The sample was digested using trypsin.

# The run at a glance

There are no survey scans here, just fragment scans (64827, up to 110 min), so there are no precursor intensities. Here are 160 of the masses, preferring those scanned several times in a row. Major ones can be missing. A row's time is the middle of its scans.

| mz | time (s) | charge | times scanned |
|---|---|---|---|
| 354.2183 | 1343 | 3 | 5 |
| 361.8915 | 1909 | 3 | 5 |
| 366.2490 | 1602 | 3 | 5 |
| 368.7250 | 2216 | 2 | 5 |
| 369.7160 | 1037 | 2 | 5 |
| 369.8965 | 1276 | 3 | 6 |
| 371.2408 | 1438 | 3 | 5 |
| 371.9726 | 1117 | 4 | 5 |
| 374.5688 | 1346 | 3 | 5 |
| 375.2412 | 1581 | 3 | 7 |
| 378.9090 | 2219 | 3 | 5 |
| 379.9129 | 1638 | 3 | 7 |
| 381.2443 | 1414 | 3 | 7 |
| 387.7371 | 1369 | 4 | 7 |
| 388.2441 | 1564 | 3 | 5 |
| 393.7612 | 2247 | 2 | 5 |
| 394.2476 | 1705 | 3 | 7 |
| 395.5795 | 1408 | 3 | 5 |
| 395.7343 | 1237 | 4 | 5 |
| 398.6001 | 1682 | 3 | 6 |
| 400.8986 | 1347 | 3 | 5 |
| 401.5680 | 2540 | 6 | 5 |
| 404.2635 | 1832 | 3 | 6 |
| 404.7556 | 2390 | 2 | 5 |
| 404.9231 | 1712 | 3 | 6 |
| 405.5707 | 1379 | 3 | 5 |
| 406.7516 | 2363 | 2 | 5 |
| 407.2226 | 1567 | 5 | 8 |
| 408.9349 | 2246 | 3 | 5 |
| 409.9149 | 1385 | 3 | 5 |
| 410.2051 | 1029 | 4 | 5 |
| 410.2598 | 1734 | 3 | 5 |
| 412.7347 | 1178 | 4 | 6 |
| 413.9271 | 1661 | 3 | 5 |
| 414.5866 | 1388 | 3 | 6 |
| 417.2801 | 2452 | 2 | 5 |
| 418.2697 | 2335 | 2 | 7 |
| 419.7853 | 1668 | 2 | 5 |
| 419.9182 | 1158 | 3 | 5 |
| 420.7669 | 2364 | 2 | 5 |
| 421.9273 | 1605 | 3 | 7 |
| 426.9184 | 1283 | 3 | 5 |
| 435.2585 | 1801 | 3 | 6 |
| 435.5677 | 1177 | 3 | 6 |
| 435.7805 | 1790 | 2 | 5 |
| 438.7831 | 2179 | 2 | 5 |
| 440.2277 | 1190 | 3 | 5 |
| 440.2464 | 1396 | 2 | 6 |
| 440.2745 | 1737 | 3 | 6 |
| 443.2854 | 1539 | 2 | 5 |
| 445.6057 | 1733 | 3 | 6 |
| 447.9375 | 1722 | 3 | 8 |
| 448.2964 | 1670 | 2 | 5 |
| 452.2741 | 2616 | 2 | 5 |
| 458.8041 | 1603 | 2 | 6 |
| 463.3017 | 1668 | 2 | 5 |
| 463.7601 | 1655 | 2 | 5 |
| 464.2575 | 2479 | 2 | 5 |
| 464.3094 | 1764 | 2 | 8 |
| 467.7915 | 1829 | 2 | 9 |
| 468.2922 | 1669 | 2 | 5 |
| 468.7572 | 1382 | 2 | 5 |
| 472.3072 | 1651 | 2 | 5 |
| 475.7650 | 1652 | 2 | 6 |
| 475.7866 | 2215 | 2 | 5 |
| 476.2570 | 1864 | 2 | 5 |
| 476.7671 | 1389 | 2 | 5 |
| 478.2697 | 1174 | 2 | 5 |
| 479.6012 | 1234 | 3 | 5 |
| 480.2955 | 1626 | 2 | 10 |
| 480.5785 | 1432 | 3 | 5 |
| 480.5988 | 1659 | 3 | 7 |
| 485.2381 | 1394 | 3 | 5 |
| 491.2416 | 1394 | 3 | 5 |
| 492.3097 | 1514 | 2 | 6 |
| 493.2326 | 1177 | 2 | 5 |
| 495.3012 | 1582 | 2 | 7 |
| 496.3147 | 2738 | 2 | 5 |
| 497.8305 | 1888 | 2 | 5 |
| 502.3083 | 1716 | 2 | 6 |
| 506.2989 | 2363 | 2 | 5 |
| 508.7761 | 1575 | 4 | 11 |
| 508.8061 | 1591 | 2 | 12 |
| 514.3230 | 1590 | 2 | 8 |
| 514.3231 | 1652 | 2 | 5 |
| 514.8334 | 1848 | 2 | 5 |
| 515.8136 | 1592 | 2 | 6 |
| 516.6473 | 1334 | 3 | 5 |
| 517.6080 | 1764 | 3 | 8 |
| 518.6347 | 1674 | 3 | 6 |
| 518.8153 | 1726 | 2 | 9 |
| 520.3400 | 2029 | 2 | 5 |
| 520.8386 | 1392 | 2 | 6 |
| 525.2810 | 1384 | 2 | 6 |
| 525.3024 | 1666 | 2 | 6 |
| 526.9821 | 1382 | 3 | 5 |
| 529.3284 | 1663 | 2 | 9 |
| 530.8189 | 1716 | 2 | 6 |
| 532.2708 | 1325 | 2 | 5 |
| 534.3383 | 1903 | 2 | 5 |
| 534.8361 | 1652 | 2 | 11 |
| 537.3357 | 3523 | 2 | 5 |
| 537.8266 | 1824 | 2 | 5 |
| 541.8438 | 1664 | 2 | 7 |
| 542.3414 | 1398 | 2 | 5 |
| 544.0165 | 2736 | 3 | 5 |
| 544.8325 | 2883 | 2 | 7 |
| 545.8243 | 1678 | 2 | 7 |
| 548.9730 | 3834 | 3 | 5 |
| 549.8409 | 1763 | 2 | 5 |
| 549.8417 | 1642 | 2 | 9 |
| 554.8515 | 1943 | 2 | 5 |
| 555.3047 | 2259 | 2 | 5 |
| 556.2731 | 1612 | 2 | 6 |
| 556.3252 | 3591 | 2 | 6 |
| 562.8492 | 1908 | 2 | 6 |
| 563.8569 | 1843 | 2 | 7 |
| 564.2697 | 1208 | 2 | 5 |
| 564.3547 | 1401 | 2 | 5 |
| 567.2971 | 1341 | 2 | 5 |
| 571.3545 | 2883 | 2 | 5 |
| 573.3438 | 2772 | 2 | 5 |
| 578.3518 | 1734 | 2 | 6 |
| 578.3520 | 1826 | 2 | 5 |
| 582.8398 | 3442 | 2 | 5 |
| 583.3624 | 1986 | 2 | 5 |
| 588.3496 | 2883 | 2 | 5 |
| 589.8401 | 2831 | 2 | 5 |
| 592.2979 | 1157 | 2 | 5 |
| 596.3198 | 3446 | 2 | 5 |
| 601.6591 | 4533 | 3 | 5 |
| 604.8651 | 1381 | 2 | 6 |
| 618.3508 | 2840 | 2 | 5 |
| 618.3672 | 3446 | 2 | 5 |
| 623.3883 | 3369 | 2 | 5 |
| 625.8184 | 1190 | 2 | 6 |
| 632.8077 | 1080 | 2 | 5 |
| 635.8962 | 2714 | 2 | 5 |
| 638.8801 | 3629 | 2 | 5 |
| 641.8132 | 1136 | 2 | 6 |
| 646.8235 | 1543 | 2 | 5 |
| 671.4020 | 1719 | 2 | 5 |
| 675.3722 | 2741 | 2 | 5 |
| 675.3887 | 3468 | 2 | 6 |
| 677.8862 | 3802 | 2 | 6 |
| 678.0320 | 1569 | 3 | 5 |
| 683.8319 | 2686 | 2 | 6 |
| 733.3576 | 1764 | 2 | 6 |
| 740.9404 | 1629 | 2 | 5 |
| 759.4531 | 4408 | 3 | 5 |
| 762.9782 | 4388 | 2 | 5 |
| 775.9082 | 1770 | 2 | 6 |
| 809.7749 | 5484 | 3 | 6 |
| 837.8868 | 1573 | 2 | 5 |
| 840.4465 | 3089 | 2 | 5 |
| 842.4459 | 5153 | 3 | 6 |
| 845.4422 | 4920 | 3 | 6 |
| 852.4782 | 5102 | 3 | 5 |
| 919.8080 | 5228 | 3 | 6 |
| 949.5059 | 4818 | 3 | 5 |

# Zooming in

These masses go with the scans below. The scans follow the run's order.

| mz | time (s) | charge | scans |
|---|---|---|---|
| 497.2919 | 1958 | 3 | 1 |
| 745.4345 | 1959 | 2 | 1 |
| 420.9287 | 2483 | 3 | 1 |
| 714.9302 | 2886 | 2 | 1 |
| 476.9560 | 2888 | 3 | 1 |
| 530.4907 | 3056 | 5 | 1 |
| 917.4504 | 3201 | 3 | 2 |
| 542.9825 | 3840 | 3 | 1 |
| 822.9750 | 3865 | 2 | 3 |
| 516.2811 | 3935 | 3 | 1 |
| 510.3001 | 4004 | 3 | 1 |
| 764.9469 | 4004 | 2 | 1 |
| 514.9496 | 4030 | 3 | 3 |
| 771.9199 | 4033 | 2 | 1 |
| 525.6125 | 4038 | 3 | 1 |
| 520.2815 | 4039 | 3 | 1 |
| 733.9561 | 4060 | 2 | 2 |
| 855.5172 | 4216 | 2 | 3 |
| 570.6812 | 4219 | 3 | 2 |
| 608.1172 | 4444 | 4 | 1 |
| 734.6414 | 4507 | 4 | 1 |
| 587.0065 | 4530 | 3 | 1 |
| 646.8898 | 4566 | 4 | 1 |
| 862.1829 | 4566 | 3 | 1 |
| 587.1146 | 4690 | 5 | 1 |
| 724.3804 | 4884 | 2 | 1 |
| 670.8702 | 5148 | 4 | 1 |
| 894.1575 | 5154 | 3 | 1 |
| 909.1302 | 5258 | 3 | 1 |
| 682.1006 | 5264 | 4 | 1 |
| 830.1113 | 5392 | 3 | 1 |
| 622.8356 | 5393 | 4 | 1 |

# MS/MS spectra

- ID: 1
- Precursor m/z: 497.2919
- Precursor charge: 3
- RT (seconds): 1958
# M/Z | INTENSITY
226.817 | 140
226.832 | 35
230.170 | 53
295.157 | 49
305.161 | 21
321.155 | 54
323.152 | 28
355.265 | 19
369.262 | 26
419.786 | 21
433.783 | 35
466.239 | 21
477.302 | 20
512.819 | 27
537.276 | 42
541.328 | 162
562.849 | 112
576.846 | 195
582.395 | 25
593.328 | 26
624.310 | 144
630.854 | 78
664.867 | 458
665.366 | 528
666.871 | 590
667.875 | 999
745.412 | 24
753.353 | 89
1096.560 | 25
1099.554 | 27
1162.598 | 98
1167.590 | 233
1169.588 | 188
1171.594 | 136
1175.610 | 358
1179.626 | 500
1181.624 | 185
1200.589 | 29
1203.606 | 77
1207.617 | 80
Possible sequences:
1. (tmtpro)-K(tmtpro)ESAGAYR - probable
Ions assigned: 321.155 -> y2-17 | 369.262 -> b1^2 | 433.783 -> b2^2 | 466.239 -> y4 | 477.302 -> b3^2 | 512.819 -> b4^2 | 537.276 -> y5 | 541.328 -> b5^2 | 576.846 -> b6^2 | 624.310 -> y6 | 753.353 -> y7

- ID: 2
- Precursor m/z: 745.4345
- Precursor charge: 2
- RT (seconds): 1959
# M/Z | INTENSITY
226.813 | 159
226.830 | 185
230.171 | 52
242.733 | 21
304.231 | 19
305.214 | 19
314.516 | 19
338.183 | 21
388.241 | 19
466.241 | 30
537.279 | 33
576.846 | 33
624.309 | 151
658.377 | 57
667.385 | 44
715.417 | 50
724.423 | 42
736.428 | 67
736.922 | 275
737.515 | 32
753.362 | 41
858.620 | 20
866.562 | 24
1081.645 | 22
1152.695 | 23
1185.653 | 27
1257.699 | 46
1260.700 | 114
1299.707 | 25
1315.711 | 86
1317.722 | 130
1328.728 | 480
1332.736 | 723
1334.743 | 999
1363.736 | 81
The same neutral mass as scan 1, at another charge and at about the same time. The peaks in common include scan 1's b6^2, y4, y5, y6 and y7.
Possible sequences:
1. (tmtpro)-K(tmtpro)ESAGAYR - confident
Ions assigned: 305.214 -> tag ion | 338.183 -> y2 | 466.241 -> y4 | 537.279 -> y5 | 576.846 -> b6^2 | 624.309 -> y6 | 658.377 -> b7^2 | 736.428 -> p-18^2 | 736.922 -> p-17^2 | 737.515 -> b1 | 753.362 -> y7 | 866.562 -> b2 | 1081.645 -> b5 | 1152.695 -> b6

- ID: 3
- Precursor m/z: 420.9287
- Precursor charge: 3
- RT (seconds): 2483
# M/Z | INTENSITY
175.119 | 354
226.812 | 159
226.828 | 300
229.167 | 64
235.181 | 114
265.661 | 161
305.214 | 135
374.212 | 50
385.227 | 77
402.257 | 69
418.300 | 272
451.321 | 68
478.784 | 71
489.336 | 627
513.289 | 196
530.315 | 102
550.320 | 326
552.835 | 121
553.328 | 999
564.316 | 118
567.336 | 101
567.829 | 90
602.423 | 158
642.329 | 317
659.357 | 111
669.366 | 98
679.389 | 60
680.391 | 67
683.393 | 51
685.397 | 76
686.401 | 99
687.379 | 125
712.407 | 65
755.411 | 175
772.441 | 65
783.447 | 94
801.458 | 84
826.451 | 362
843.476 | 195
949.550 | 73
Possible sequences:
1. (tmtpro)-IAIEQARR - confident
Ions assigned: 175.119 -> y1 | 265.661 -> y4^2 | 305.214 -> tag ion | 385.227 -> y3-17 | 402.257 -> y3 | 418.300 -> b1 | 489.336 -> b2 | 513.289 -> y4-17 | 530.315 -> y4 | 602.423 -> b3 | 642.329 -> y5-17 | 659.357 -> y5 | 755.411 -> y6-17 | 772.441 -> y6 | 826.451 -> y7-17 | 843.476 -> y7

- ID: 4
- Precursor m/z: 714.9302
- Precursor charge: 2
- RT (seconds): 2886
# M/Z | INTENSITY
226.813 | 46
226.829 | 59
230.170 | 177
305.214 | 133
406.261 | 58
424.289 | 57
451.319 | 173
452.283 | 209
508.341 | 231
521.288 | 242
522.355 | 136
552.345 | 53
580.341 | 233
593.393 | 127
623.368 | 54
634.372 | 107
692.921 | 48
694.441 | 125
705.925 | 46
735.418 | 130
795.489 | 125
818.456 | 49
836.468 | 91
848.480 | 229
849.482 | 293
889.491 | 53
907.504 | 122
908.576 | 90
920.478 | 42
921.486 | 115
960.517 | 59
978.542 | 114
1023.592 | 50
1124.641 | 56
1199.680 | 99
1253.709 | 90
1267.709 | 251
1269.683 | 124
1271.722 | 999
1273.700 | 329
Possible sequences:
1. (tmtpro)-TDLTTAAK(tmtpro) - confident
Ions assigned: 305.214 -> tag ion | 406.261 -> b1 | 451.319 -> y1 | 521.288 -> b2 | 522.355 -> y2 | 593.393 -> y3 | 634.372 -> b3 | 694.441 -> y4 | 705.925 -> p-18^2 | 735.418 -> b4 | 795.489 -> y5 | 818.456 -> b5-18 | 836.468 -> b5 | 889.491 -> b6-18 | 907.504 -> b6 | 908.576 -> y6 | 978.542 -> b7 | 1023.592 -> y7

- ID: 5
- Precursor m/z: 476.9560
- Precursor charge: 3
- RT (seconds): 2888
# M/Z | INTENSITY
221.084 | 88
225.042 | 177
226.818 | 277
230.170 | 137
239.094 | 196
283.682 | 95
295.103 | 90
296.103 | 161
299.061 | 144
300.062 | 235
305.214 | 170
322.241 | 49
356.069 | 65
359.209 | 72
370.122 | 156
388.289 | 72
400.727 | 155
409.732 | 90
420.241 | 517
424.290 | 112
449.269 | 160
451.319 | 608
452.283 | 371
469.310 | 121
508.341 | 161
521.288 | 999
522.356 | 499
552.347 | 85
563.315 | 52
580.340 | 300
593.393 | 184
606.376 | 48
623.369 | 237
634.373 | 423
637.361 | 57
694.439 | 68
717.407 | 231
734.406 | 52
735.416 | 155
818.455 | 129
The same neutral mass as scan 4, at another charge and at about the same time. The peaks in common include scan 4's b2, b3, b4, y1, y2, y3 and y4.
Possible sequences:
1. (tmtpro)-TDLTTAAK(tmtpro) - confident
Ions assigned: 305.214 -> tag ion | 451.319 -> y1 | 521.288 -> b2 | 522.356 -> y2 | 593.393 -> y3 | 606.376 -> a3 | 634.373 -> b3 | 694.439 -> y4 | 717.407 -> b4-18 | 735.416 -> b4 | 818.455 -> b5-18

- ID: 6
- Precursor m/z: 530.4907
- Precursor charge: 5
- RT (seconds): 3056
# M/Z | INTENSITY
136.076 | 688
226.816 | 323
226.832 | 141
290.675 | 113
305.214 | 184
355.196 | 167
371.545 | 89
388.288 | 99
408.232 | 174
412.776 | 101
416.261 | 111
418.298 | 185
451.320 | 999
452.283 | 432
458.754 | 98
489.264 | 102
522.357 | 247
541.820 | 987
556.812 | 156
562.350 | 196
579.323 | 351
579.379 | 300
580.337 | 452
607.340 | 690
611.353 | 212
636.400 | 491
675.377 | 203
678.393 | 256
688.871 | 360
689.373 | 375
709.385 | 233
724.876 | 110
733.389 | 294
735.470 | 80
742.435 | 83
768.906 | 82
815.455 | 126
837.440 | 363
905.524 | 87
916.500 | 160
Possible sequences:
1. (tmtpro)-LIHRPGENEDAPVTHVYAVAR - confident
Ions assigned: 136.076 -> immonium Y | 305.214 -> tag ion | 371.545 -> y10^3 | 408.232 -> y7^2 | 412.776 -> b4^2 | 416.261 -> y4 | 418.298 -> b1 | 458.754 -> y8^2 | 489.264 -> b10^3 | 556.812 -> y10^2 | 579.323 -> y5 | 611.353 -> b8^2 | 678.393 -> y6 | 724.876 -> b10-17^2 | 733.389 -> b10^2 | 768.906 -> b11^2 | 815.455 -> y7 | 916.500 -> y8

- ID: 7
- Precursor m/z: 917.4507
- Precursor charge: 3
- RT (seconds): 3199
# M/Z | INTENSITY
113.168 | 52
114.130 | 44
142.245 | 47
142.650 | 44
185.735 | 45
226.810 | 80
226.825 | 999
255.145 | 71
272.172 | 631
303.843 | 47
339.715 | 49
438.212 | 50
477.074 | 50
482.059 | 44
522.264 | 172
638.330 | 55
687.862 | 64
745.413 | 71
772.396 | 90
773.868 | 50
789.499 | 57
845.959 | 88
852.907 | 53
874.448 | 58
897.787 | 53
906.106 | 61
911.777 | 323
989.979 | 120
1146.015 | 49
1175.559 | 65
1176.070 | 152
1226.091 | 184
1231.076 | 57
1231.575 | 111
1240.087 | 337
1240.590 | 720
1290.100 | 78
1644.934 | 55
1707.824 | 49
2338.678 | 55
Possible sequences:
1. (tmtpro)-RENELEEAVMSDRDTGAAAEPR - probable
Ions assigned: 255.145 -> y2-17 | 272.172 -> y2 | 522.264 -> y10^2 | 638.330 -> b8^2 | 687.862 -> b9^2 | 772.396 -> y8 | 773.868 -> y15^2 | 911.777 -> p-17^3 | 989.979 -> b14^2 | 1175.559 -> b19^2 | 1176.070 -> b19^2 isotope | 1231.076 -> b20-18^2 | 1231.575 -> b20-17^2 | 1240.087 -> b20^2 | 1240.590 -> b20^2 isotope | 1707.824 -> b12

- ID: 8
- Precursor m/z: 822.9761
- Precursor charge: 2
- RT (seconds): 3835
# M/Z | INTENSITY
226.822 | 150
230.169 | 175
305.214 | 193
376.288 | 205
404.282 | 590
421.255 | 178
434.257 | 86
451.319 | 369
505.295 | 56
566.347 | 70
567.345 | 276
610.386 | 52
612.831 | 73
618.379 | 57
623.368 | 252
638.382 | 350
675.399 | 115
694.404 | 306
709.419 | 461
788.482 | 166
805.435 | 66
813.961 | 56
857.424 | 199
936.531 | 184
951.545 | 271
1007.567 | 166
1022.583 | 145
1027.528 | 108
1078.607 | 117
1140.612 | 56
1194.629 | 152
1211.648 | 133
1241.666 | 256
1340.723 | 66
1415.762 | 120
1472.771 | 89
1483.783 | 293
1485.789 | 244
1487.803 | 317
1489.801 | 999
Possible sequences:
1. (tmtpro)-VYAAIEAGDK(tmtpro) - confident
Ions assigned: 305.214 -> tag ion | 376.288 -> a1 | 404.282 -> b1 | 451.319 -> y1 | 566.347 -> y2 | 567.345 -> b2 | 610.386 -> a3 | 623.368 -> y3 | 638.382 -> b3 | 694.404 -> y4 | 709.419 -> b4 | 805.435 -> y5-18 | 936.531 -> y6 | 951.545 -> b6 | 1007.567 -> y7 | 1022.583 -> b7 | 1078.607 -> y8 | 1194.629 -> b9 | 1241.666 -> y9
Probable second peptide in the scan: (tmtpro)-EALGLPHSDVFR (2+, m/z 822.95): 421.255 -> y3 | 505.295 -> b2 | 618.379 -> b3 | 675.399 -> b4 | 788.482 -> b5 | 857.424 -> y7 | 1027.528 -> y9 | 1140.612 -> y10 | 1211.648 -> y11

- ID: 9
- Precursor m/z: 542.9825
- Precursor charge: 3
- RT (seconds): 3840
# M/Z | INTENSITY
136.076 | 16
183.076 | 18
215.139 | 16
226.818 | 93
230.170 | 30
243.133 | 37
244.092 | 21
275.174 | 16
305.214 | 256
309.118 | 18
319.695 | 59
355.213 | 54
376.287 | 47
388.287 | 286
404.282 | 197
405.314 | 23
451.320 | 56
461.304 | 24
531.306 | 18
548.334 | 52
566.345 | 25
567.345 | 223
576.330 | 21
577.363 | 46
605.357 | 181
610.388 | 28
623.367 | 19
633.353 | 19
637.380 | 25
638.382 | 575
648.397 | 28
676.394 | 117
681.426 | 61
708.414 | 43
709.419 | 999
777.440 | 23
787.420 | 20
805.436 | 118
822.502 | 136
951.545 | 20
Possible sequences: none found

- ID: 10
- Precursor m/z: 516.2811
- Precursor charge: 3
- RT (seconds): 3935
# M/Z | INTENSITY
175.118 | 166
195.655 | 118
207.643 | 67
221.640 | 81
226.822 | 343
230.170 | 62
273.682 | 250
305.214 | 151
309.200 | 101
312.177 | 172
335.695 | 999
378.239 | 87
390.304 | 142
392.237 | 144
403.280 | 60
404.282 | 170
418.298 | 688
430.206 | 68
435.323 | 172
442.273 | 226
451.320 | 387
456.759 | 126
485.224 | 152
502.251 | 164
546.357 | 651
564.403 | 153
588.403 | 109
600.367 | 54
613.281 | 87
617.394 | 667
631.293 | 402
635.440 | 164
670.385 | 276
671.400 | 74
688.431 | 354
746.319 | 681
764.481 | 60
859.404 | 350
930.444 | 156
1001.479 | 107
Possible sequences:
1. (tmtpro)-IQAALDEW(kyn)HR - probable
Ions assigned: 175.118 -> y1 | 305.214 -> tag ion | 312.177 -> y2 | 390.304 -> a1 | 418.298 -> b1 | 430.206 -> y6^2 | 485.224 -> y3-17 | 502.251 -> y3 | 546.357 -> b2 | 600.367 -> b3-17 | 613.281 -> y4-18 | 617.394 -> b3 | 631.293 -> y4 | 671.400 -> b4-17 | 688.431 -> b4 | 746.319 -> y5 | 859.404 -> y6 | 930.444 -> y7 | 1001.479 -> y8

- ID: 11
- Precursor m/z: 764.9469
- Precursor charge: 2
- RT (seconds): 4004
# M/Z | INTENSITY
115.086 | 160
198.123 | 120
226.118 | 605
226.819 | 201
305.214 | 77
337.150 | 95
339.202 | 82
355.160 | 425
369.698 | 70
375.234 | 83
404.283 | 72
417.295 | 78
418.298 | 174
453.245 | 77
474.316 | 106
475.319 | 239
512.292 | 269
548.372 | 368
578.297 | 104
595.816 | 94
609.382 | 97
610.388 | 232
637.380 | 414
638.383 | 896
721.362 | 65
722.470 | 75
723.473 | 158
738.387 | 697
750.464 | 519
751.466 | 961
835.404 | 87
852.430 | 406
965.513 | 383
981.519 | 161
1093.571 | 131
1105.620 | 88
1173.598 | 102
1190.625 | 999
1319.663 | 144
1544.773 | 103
Possible sequences:
1. (tmtpro)-VEFSVDPK(tmtpro) - probable
Ions assigned: 305.214 -> tag ion | 404.283 -> b1 | 548.372 -> y2 | 981.519 -> b6

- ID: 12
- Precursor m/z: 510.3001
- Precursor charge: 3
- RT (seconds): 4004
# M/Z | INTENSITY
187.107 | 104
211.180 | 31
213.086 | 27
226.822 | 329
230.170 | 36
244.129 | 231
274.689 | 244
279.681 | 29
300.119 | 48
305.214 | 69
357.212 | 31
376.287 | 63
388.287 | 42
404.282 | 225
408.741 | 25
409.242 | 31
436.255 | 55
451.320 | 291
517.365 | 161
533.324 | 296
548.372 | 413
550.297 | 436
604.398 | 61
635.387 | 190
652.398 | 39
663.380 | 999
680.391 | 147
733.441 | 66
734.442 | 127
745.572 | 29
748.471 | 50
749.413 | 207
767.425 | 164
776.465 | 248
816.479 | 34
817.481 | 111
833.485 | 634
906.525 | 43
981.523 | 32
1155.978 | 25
Same neutral mass as scan 11, in a different charge state and at about the same time. Recurring here: that scan's b1, b6 and y2.
Possible sequences:
1. (tmtpro)-VEFSVDPK(tmtpro) - confident
Ions assigned: 274.689 -> y2^2 | 305.214 -> tag ion | 376.287 -> a1 | 404.282 -> b1 | 451.320 -> y1 | 533.324 -> b2 | 548.372 -> y2 | 652.398 -> a3 | 680.391 -> b3 | 749.413 -> b4-18 | 767.425 -> b4 | 981.523 -> b6

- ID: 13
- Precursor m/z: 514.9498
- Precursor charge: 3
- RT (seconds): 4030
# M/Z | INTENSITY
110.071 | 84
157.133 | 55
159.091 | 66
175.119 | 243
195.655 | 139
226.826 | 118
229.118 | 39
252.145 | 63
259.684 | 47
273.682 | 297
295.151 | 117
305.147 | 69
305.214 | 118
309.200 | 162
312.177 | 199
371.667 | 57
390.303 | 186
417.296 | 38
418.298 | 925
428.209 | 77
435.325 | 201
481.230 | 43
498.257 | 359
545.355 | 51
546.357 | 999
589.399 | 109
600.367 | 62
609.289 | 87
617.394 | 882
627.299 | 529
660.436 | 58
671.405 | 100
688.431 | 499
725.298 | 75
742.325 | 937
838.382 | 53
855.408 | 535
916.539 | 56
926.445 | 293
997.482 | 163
Relative to scan 10, the neutral mass is about 3.99 Da lighter. Shared peaks include scan 10's b1, b2, b3, b4, y1 and y2. Shifted by that mass, divided by the ion's charge: scan 10's y3 to 498.257, y4 to 627.299, y5 to 742.325, y6 to 855.408, y6^2 to 428.209.
Possible sequences:
1. (tmtpro)-IQAALDEWHR - confident
Ions assigned: 110.071 -> immonium H | 159.091 -> immonium W | 175.119 -> y1 | 229.118 -> int LD | 295.151 -> y2-17 | 305.147 -> y4-18^2 | 305.214 -> tag ion | 312.177 -> y2 | 371.667 -> y5^2 | 390.303 -> a1 | 418.298 -> b1 | 428.209 -> y6^2 | 481.230 -> y3-17 | 498.257 -> y3 | 546.357 -> b2 | 589.399 -> a3 | 600.367 -> b3-17 | 609.289 -> y4-18 | 617.394 -> b3 | 627.299 -> y4 | 660.436 -> a4 | 671.405 -> b4-17 | 688.431 -> b4 | 725.298 -> y5-17 | 742.325 -> y5 | 838.382 -> y6-17 | 855.408 -> y6 | 916.539 -> b6 | 926.445 -> y7 | 997.482 -> y8

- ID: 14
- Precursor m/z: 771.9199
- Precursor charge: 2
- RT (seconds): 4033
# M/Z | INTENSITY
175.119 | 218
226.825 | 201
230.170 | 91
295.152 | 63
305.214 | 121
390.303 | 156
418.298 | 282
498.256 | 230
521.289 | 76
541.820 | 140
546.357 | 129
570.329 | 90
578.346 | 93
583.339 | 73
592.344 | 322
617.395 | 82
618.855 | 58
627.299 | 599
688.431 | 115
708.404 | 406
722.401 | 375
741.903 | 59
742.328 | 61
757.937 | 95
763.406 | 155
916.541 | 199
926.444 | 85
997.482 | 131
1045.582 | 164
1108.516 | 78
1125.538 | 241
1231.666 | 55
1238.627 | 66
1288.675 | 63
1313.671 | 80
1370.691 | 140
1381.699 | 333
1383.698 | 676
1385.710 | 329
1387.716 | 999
The same neutral mass as scan 13, in a different charge state and at about the same time. The peaks in common include that scan's b4, b6, y1, y3, y4, y5, y7 and y8.
Possible sequences:
1. (tmtpro)-IQAALDEWHR - confident
Ions assigned: 175.119 -> y1 | 295.152 -> y2-17 | 305.214 -> tag ion | 390.303 -> a1 | 418.298 -> b1 | 498.256 -> y3 | 546.357 -> b2 | 617.395 -> b3 | 627.299 -> y4 | 688.431 -> b4 | 742.328 -> y5 | 763.406 -> p-17^2 | 916.541 -> b6 | 926.444 -> y7 | 997.482 -> y8 | 1045.582 -> b7 | 1108.516 -> y9-17 | 1125.538 -> y9 | 1231.666 -> b8

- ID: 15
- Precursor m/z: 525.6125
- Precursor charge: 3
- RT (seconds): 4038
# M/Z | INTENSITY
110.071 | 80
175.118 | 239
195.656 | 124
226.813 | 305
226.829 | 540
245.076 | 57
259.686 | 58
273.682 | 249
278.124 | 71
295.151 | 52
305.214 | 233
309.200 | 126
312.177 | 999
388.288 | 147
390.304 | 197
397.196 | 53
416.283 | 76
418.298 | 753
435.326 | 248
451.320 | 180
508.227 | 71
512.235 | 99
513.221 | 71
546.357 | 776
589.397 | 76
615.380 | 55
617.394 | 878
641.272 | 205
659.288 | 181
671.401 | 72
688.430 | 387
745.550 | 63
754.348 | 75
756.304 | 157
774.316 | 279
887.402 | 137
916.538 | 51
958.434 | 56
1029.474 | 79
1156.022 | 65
Against scan 13, the neutral mass is about 31.99 Da heavier. Recurring here: that scan's b1, b2, b3, b4, b6, y1 and y2. Shifted by that mass: scan 13's y4 to 659.288, y5 to 774.316, y6 to 887.402, y7 to 958.434, y8 to 1029.474.
Possible sequences:
1. (tmtpro)-IQAALDEW(diox)HR - probable
Ions assigned: 110.071 -> immonium H | 175.118 -> y1 | 245.076 -> int DE | 295.151 -> y2-17 | 305.214 -> tag ion | 312.177 -> y2 | 390.304 -> a1 | 418.298 -> b1 | 512.235 -> y3-18 | 513.221 -> y3-17 | 546.357 -> b2 | 589.397 -> a3 | 617.394 -> b3 | 641.272 -> y4-18 | 659.288 -> y4 | 671.401 -> b4-17 | 688.430 -> b4 | 756.304 -> y5-18 | 774.316 -> y5 | 887.402 -> y6 | 916.538 -> b6 | 958.434 -> y7 | 1029.474 -> y8

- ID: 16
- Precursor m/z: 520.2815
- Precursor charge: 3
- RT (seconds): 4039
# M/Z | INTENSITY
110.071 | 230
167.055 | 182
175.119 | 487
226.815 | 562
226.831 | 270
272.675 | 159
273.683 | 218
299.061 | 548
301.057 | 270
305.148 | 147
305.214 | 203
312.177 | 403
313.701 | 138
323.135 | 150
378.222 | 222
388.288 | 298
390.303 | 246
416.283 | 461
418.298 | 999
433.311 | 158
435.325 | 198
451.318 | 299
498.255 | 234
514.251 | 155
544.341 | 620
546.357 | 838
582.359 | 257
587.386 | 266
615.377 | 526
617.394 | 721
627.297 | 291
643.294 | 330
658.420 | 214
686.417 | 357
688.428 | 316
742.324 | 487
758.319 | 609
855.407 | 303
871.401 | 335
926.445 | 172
Against scan 13, the neutral mass is about 16.00 Da heavier. Shared peaks include that scan's b1, b2, b3, b4, y1 and y2. Moved by the same mass: that scan's y3 to 514.251, y4 to 643.294, y5 to 758.319, y6 to 871.401.
Possible sequences:
1. (tmtpro)-IQAALDEW(ox)HR - likely
Ions assigned: 110.071 -> immonium H | 175.119 -> y1 | 305.214 -> tag ion | 312.177 -> y2 | 390.303 -> a1 | 418.298 -> b1 | 514.251 -> y3 | 546.357 -> b2 | 617.394 -> b3 | 643.294 -> y4 | 688.428 -> b4 | 758.319 -> y5 | 871.401 -> y6

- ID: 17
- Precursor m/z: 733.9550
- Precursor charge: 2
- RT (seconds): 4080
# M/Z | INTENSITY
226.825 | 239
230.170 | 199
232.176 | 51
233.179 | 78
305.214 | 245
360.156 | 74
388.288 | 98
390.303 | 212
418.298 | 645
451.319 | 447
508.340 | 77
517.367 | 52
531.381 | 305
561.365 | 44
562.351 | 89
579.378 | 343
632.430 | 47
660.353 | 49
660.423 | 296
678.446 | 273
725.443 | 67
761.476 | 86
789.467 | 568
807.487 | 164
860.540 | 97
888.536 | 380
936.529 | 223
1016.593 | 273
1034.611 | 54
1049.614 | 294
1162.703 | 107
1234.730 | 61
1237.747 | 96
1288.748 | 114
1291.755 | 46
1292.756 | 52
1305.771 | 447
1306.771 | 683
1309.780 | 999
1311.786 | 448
Possible sequences:
1. (tmtpro)-LLEEVQK(tmtpro) - confident
Ions assigned: 305.214 -> tag ion | 390.303 -> a1 | 418.298 -> b1 | 451.319 -> y1 | 531.381 -> b2 | 561.365 -> y2-18 | 562.351 -> y2-17 | 579.378 -> y2 | 632.430 -> a3 | 660.423 -> b3 | 678.446 -> y3 | 725.443 -> p-17^2 | 761.476 -> a4 | 789.467 -> b4 | 807.487 -> y4 | 860.540 -> a5 | 888.536 -> b5 | 936.529 -> y5 | 1016.593 -> b6 | 1049.614 -> y6

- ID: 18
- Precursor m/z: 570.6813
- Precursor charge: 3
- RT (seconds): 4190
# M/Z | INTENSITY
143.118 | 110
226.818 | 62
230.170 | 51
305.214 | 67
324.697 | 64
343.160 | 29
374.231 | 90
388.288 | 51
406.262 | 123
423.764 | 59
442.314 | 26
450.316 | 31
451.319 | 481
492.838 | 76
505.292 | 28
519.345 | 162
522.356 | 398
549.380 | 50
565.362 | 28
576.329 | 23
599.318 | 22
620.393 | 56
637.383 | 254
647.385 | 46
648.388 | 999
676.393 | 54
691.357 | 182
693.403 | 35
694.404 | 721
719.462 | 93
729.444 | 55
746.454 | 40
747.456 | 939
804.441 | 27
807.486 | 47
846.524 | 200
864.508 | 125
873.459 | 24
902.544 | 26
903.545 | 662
Possible sequences:
1. (tmtpro)-TIEVVGIGDAK(tmtpro) - confident
Ions assigned: 305.214 -> tag ion | 343.160 -> int GIGD | 406.262 -> b1 | 451.319 -> y1 | 519.345 -> b2 | 522.356 -> y2 | 620.393 -> a3 | 637.383 -> y3 | 648.388 -> b3 | 676.393 -> y4-18 | 694.404 -> y4 | 719.462 -> a4 | 729.444 -> b4-18 | 747.456 -> b4 | 807.486 -> y5 | 846.524 -> b5 | 864.508 -> y6 | 903.545 -> b6

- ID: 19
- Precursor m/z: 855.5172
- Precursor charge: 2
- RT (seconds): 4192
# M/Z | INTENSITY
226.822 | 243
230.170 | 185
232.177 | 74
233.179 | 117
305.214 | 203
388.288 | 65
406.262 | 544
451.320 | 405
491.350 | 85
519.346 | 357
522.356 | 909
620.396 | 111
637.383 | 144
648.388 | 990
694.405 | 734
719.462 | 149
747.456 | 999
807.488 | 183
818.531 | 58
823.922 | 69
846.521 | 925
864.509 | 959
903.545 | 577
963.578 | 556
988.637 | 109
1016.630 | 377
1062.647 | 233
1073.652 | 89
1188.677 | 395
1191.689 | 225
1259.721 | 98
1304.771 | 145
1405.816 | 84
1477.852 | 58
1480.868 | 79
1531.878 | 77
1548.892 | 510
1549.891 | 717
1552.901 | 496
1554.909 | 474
Same neutral mass as scan 18, in a different charge state and at about the same time. The peaks in common include that scan's b5, b6, y1, y2, y3, y4, y5 and y6.
Possible sequences:
1. (tmtpro)-TIEVVGIGDAK(tmtpro) - confident
Ions assigned: 305.214 -> tag ion | 406.262 -> b1 | 451.320 -> y1 | 491.350 -> a2 | 519.346 -> b2 | 522.356 -> y2 | 620.396 -> a3 | 637.383 -> y3 | 648.388 -> b3 | 694.405 -> y4 | 719.462 -> a4 | 747.456 -> b4 | 807.488 -> y5 | 818.531 -> a5 | 846.521 -> b5 | 864.509 -> y6 | 903.545 -> b6 | 963.578 -> y7 | 988.637 -> a7 | 1016.630 -> b7 | 1062.647 -> y8 | 1073.652 -> b8 | 1188.677 -> b9 | 1191.689 -> y9 | 1259.721 -> b10 | 1304.771 -> y10

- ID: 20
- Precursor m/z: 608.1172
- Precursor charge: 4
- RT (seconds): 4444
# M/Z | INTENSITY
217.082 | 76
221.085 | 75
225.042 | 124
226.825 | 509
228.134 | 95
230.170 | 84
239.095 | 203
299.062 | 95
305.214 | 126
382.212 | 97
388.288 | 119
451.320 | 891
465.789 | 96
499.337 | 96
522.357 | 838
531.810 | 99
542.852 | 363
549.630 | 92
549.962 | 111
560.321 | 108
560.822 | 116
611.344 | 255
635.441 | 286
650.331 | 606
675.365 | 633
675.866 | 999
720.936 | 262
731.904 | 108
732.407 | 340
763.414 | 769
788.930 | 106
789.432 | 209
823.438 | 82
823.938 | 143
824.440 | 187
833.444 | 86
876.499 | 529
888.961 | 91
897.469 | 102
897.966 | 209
Possible sequences:
1. (tmtpro)-ESEILLNLESNK(tmtpro)K(tmtpro) - confident
Ions assigned: 305.214 -> tag ion | 451.320 -> y1 | 499.337 -> y3^2 | 542.852 -> y4^2 | 650.331 -> b3 | 720.936 -> y7^2 | 763.414 -> b4 | 876.499 -> b5

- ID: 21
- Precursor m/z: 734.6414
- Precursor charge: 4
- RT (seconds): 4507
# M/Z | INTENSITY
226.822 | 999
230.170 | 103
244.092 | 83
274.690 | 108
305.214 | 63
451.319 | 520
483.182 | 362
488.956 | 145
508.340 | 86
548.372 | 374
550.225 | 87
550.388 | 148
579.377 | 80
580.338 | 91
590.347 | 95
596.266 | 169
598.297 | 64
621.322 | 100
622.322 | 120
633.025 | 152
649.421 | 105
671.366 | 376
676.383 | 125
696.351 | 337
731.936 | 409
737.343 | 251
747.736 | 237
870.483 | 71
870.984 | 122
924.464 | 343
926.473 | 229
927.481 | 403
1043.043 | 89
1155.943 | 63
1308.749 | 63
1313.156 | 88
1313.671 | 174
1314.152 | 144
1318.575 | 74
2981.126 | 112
Possible sequences:
1. (tmtpro)-FEDLDDRYDLRPSAW(kyn)VTPK(tmtpro) - unlikely
Ions assigned: 274.690 -> y2^2 | 305.214 -> tag ion | 451.319 -> y1 | 548.372 -> y2 | 550.225 -> int DDRY | 598.297 -> b7^2 | 633.025 -> y13^3 | 649.421 -> y3 | 671.366 -> y14^3 | 696.351 -> b3 | 731.936 -> y10^2 | 737.343 -> b9^2 | 870.984 -> y12^2 | 924.464 -> b5

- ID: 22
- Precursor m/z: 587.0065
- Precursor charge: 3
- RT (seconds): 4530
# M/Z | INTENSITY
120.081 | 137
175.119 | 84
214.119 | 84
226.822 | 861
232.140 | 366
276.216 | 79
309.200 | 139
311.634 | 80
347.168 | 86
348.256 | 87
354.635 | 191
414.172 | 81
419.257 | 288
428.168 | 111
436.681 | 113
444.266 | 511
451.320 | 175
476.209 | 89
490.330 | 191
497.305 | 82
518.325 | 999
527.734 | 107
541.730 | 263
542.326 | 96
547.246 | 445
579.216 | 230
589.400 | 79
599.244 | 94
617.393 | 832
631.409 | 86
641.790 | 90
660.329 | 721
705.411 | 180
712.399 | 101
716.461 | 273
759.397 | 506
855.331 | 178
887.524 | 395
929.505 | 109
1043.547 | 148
Possible sequences:
1. (tmtpro)-NVVVNGLVLAEDGR - confident
Ions assigned: 175.119 -> y1 | 214.119 -> int VN | 232.140 -> y2 | 347.168 -> y3 | 419.257 -> b1 | 476.209 -> y4 | 490.330 -> a2 | 518.325 -> b2 | 547.246 -> y5 | 589.400 -> a3 | 617.393 -> b3 | 660.329 -> y6 | 716.461 -> b4 | 759.397 -> y7 | 887.524 -> b6 | 929.505 -> y9 | 1043.547 -> y10

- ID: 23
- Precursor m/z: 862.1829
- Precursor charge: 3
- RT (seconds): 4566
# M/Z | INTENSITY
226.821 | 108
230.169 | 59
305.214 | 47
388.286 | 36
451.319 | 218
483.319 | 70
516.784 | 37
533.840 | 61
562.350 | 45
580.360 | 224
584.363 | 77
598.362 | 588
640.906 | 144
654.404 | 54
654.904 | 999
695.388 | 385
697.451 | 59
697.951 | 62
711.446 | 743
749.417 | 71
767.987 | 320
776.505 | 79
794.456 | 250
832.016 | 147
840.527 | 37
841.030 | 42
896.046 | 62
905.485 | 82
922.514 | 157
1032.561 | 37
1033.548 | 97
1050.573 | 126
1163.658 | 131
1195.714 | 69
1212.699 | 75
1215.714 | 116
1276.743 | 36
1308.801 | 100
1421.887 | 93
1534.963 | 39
Possible sequences:
1. (tmtpro)-K(tmtpro)VETELILQQVDEK(tmtpro) - confident
Ions assigned: 305.214 -> tag ion | 451.319 -> y1 | 483.319 -> b3^2 | 516.784 -> y6-18^2 | 533.840 -> b4^2 | 562.350 -> y2-18 | 580.360 -> y2 | 598.362 -> b5^2 | 654.904 -> b6^2 | 695.388 -> y3 | 711.446 -> b7^2 | 767.987 -> b8^2 | 794.456 -> y4 | 832.016 -> b9^2 | 896.046 -> b10^2 | 905.485 -> y5-17 | 922.514 -> y5 | 1032.561 -> y6-18 | 1033.548 -> y6-17 | 1050.573 -> y6 | 1163.658 -> y7 | 1195.714 -> b5 | 1276.743 -> y8 | 1308.801 -> b6 | 1421.887 -> b7 | 1534.963 -> b8

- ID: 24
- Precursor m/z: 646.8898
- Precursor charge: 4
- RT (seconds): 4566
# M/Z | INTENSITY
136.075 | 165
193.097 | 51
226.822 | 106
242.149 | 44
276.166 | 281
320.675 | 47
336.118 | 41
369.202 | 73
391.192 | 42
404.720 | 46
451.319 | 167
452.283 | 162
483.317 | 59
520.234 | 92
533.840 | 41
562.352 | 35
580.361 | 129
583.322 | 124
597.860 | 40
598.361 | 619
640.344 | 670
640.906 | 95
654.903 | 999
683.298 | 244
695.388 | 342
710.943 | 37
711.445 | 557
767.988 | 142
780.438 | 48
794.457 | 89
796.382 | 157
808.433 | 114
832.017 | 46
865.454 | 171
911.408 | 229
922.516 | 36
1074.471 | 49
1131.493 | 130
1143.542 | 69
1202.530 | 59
Same neutral mass as scan 23, at another charge and at about the same time. Recurring here: scan 23's b7^2, b8^2, b9^2, y1, y2, y3, y4 and y5.
Possible sequences:
1. (tmtpro)-K(tmtpro)VETELILQQVDEK(tmtpro) - confident
Ions assigned: 242.149 -> int LQ | 451.319 -> y1 | 483.317 -> b3^2 | 533.840 -> b4^2 | 562.352 -> y2-18 | 580.361 -> y2 | 598.361 -> b5^2 | 654.903 -> b6^2 | 695.388 -> y3 | 711.445 -> b7^2 | 767.988 -> b8^2 | 794.457 -> y4 | 832.017 -> b9^2 | 922.516 -> y5
Probable second peptide in the scan: (tmtpro)-FMGPAGYDLYEDTR (3+, m/z 646.98): 276.166 -> y2 | 391.192 -> y3 | 520.234 -> y4 | 583.322 -> b2 | 640.344 -> b3 | 683.298 -> y5 | 796.382 -> y6 | 808.433 -> b5 | 865.454 -> b6 | 911.408 -> y7 | 1074.471 -> y8 | 1131.493 -> y9 | 1143.542 -> b8 | 1202.530 -> y10

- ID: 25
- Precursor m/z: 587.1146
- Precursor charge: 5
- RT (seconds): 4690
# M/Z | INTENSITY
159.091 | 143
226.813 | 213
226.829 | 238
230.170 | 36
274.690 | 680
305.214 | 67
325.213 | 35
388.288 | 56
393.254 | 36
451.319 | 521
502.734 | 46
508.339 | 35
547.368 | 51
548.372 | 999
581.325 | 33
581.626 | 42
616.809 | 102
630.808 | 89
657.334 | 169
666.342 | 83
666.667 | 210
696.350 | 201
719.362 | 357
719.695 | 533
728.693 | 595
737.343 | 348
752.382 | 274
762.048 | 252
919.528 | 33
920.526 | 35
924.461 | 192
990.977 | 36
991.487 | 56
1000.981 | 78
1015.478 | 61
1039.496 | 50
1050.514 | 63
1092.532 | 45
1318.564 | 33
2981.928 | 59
Possible sequences:
1. (tmtpro)-FEDLDDRYDLRPSAWVTPK(tmtpro) - confident
Ions assigned: 159.091 -> immonium W | 274.690 -> y2^2 | 305.214 -> tag ion | 325.213 -> y3^2 | 451.319 -> y1 | 548.372 -> y2 | 581.325 -> b2 | 581.626 -> b11^3 | 666.667 -> b14^3 | 696.350 -> b3 | 728.693 -> b15^3 | 737.343 -> b9^2 | 924.461 -> b5 | 990.977 -> b14-17^2 | 991.487 -> b14-17^2 isotope | 1039.496 -> b6 | 1092.532 -> b15^2

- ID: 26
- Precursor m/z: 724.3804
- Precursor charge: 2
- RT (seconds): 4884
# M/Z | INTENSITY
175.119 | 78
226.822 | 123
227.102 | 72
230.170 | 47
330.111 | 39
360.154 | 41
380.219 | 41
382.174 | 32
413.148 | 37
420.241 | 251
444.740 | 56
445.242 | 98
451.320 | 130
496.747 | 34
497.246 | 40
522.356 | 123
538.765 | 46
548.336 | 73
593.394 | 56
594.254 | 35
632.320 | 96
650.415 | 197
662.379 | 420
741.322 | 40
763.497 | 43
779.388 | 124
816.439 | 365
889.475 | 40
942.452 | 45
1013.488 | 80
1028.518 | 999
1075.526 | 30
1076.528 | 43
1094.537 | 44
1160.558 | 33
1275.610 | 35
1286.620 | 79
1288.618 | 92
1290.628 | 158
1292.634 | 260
Possible sequences:
1. (tmtpro)-DPDFYAFIR - confident
Ions assigned: 175.119 -> y1 | 360.154 -> int PDF | 382.174 -> int FYA | 420.241 -> b1 | 594.254 -> int PDFYA | 632.320 -> b3 | 741.322 -> int PDFYAF | 779.388 -> b4 | 816.439 -> y6 | 942.452 -> b5 | 1013.488 -> b6 | 1028.518 -> y8 | 1160.558 -> b7

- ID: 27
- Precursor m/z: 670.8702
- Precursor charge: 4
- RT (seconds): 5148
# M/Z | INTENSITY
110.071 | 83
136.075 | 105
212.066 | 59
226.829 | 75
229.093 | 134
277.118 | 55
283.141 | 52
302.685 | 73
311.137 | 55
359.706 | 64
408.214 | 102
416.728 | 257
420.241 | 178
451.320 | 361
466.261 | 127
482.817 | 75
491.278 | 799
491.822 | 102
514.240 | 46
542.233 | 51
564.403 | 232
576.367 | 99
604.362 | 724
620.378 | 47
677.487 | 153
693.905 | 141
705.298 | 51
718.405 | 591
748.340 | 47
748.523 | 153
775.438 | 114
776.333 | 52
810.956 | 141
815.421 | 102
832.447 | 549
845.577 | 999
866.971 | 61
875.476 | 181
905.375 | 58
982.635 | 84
Possible sequences:
1. (tmtpro)-DAINNVEAYFEQHPALLK(tmtpro) - confident
Ions assigned: 110.071 -> immonium H | 136.075 -> immonium Y | 229.093 -> int NN | 277.118 -> int FE | 283.141 -> int YF-28 | 311.137 -> int YF | 420.241 -> b1 | 451.320 -> y1 | 491.278 -> b2 | 491.822 -> y6^2 | 542.233 -> int FEQH | 564.403 -> y2 | 576.367 -> a3 | 604.362 -> b3 | 620.378 -> y8^2 | 677.487 -> y3 | 693.905 -> y9^2 | 718.405 -> b4 | 748.523 -> y4 | 775.438 -> y10^2 | 810.956 -> y11^2 | 815.421 -> b5-17 | 832.447 -> b5 | 845.577 -> y5 | 866.971 -> y12-17^2 | 875.476 -> y12^2 | 982.635 -> y6

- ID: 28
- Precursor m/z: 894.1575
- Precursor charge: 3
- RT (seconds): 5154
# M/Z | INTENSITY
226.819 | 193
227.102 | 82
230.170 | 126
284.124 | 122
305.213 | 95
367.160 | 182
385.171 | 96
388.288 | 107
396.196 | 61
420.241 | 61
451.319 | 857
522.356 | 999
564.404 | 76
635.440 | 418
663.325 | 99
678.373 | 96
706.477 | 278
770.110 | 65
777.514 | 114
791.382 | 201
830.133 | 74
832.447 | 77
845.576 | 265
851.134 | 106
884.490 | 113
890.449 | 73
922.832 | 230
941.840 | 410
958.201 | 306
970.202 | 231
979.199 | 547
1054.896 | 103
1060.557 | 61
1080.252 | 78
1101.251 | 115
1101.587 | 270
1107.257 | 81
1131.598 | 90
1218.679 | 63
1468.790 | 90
Same neutral mass as scan 27, at another charge and at about the same time. The peaks in common include scan 27's b1, b5, y1, y2 and y5.
Possible sequences:
1. (tmtpro)-DAINNVEAYFEQHPALLK(tmtpro) - probable
Ions assigned: 305.213 -> tag ion | 420.241 -> b1 | 451.319 -> y1 | 564.404 -> y2 | 832.447 -> b5 | 845.576 -> y5 | 1060.557 -> b7 | 1131.598 -> b8

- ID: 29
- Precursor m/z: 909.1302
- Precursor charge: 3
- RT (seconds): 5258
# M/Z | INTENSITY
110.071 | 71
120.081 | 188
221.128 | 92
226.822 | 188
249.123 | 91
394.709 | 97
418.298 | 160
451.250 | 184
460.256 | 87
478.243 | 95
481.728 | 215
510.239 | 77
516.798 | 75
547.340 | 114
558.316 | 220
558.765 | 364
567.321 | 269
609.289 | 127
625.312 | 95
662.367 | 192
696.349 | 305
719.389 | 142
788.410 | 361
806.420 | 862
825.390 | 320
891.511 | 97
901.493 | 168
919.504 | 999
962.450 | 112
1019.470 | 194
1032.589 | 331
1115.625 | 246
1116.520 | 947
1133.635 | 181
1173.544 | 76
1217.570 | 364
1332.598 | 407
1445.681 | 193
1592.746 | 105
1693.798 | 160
Possible sequences:
1. (tmtpro)-IEDGSLITFLDTPGHEAFTAMR - likely
2. (tmtpro)-LEDGSLITFLDTPGHEAFTAMR - unlikely
Leucine and isoleucine cannot be told apart here.
Ions assigned (best match): 110.071 -> immonium H | 120.081 -> immonium F | 221.128 -> int TF-28 | 249.123 -> int TF | 418.298 -> b1 | 478.243 -> y4 | 481.728 -> y8^2 | 510.239 -> y9^2 | 547.340 -> b2 | 558.765 -> y10^2 | 609.289 -> y11^2 | 625.312 -> y5 | 662.367 -> b3 | 696.349 -> y6 | 719.389 -> b4 | 788.410 -> b5-18 | 806.420 -> b5 | 825.390 -> y7 | 891.511 -> a6 | 901.493 -> b6-18 | 919.504 -> b6 | 962.450 -> y8 | 1019.470 -> y9 | 1032.589 -> b7 | 1115.625 -> b8-18 | 1116.520 -> y10 | 1133.635 -> b8 | 1217.570 -> y11 | 1332.598 -> y12 | 1445.681 -> y13 | 1592.746 -> y14 | 1693.798 -> y15

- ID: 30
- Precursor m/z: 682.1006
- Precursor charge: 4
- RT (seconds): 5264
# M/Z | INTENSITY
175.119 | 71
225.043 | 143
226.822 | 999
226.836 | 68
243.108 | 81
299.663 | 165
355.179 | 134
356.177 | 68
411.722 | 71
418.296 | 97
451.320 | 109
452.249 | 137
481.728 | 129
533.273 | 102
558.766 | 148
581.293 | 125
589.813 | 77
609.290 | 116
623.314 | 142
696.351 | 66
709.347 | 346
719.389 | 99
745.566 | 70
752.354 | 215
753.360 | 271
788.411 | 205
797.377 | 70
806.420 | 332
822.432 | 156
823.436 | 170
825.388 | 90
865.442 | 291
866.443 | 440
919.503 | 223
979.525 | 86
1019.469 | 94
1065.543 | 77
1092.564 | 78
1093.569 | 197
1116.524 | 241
Possible sequences:
1. (tmtpro)-IEDGSLITFLDTPGHEAFTAMR - possible
2. (tmtpro)-LEDGSLITFLDTPGHEAFTAMR - unlikely
Leucine and isoleucine cannot be told apart here.
Ions assigned (best match): 175.119 -> y1 | 418.296 -> b1 | 481.728 -> y8^2 | 558.766 -> y10^2 | 609.290 -> y11^2 | 696.351 -> y6 | 719.389 -> b4 | 788.411 -> b5-18 | 806.420 -> b5 | 825.388 -> y7 | 919.503 -> b6 | 1019.469 -> y9 | 1116.524 -> y10

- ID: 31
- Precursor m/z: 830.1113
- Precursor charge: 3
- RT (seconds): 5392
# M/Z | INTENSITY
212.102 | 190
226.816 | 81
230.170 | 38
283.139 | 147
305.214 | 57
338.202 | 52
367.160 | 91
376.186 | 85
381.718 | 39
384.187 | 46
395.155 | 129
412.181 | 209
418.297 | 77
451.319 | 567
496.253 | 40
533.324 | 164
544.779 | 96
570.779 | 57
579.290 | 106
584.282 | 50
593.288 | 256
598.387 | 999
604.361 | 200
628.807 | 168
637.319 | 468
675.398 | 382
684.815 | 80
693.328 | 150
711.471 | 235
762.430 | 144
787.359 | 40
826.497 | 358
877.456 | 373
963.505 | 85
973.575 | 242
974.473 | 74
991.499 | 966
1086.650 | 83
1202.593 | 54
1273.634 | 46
Possible sequences:
1. (tmtpro)-LDAASDNPNAELFDIFK(tmtpro) - confident
Ions assigned: 212.102 -> int NP | 283.139 -> int PNA | 305.214 -> tag ion | 376.186 -> int LFD | 412.181 -> int PNAE | 418.297 -> b1 | 451.319 -> y1 | 533.324 -> b2 | 598.387 -> y2 | 604.361 -> b3 | 675.398 -> b4 | 711.471 -> y3 | 762.430 -> b5 | 826.497 -> y4 | 877.456 -> b6 | 963.505 -> a7 | 974.473 -> b7-17 | 991.499 -> b7 | 1086.650 -> y6 | 1202.593 -> b9 | 1273.634 -> b10

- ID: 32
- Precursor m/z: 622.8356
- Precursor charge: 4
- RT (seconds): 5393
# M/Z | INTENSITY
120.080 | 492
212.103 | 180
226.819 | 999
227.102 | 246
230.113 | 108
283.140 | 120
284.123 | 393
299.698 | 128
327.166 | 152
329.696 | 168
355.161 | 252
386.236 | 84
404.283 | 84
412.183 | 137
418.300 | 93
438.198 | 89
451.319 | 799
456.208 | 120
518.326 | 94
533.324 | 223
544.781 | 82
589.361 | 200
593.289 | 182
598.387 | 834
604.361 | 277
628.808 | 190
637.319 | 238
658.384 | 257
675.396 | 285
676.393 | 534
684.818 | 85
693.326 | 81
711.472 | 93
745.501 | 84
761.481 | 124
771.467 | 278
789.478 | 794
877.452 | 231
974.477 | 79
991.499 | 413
Same neutral mass as scan 31, in a different charge state and at about the same time. Shared peaks include scan 31's b2, b3, b4, b6, b7, y1, y2 and y3.
Possible sequences:
1. (tmtpro)-LDAASDNPNAELFDIFK(tmtpro) - confident
Ions assigned: 120.080 -> immonium F | 212.103 -> int AAS-18 | 230.113 -> int AAS | 283.140 -> int PNA | 299.698 -> y2^2 | 412.183 -> int PNAE | 418.300 -> b1 | 451.319 -> y1 | 533.324 -> b2 | 598.387 -> y2 | 604.361 -> b3 | 675.396 -> b4 | 711.472 -> y3 | 877.452 -> b6 | 974.477 -> b7-17 | 991.499 -> b7

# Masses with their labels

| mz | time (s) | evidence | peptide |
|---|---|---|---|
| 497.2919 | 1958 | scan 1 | (tmtpro)-K(tmtpro)ESAGAYR |
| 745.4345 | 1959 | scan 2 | (tmtpro)-K(tmtpro)ESAGAYR |
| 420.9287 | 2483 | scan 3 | (tmtpro)-IAIEQARR |
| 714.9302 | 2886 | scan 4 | (tmtpro)-TDLTTAAK(tmtpro) |
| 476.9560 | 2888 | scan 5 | (tmtpro)-TDLTTAAK(tmtpro) |
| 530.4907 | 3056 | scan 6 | (tmtpro)-LIHRPGENEDAPVTHVYAVAR |
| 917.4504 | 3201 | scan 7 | (tmtpro)-RENELEEAVMSDRDTGAAAEPR |
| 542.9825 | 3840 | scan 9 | unknown |
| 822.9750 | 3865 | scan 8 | (tmtpro)-VYAAIEAGDK(tmtpro) |
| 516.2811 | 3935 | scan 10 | (tmtpro)-IQAALDEW(kyn)HR |
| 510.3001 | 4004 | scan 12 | (tmtpro)-VEFSVDPK(tmtpro) |
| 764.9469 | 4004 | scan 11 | (tmtpro)-VEFSVDPK(tmtpro) |
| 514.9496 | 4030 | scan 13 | (tmtpro)-IQAALDEWHR |
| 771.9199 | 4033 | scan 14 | (tmtpro)-IQAALDEWHR |
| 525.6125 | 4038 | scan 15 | (tmtpro)-IQAALDEW(diox)HR |
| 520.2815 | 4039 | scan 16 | (tmtpro)-IQAALDEW(ox)HR (uncertain) |
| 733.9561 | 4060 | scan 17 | (tmtpro)-LLEEVQK(tmtpro) |
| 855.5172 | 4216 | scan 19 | (tmtpro)-TIEVVGIGDAK(tmtpro) |
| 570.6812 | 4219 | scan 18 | (tmtpro)-TIEVVGIGDAK(tmtpro) |
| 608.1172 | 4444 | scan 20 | (tmtpro)-ESEILLNLESNK(tmtpro)K(tmtpro) |
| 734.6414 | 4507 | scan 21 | (tmtpro)-FEDLDDRYDLRPSAW(kyn)VTPK(tmtpro) (only a guess) |
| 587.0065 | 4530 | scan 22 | (tmtpro)-NVVVNGLVLAEDGR |
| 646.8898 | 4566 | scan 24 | (tmtpro)-K(tmtpro)VETELILQQVDEK(tmtpro) |
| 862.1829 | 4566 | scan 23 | (tmtpro)-K(tmtpro)VETELILQQVDEK(tmtpro) |
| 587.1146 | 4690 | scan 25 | (tmtpro)-FEDLDDRYDLRPSAWVTPK(tmtpro) |
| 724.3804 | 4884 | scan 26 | (tmtpro)-DPDFYAFIR |
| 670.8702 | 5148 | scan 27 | (tmtpro)-DAINNVEAYFEQHPALLK(tmtpro) |
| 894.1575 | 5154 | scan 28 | (tmtpro)-DAINNVEAYFEQHPALLK(tmtpro) |
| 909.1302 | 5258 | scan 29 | (tmtpro)-IEDGSLITFLDTPGHEAFTAMR (I or L uncertain) |
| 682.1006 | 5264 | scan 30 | (tmtpro)-IEDGSLITFLDTPGHEAFTAMR (I or L uncertain) |
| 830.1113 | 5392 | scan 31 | (tmtpro)-LDAASDNPNAELFDIFK(tmtpro) |
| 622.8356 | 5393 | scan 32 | (tmtpro)-LDAASDNPNAELFDIFK(tmtpro) |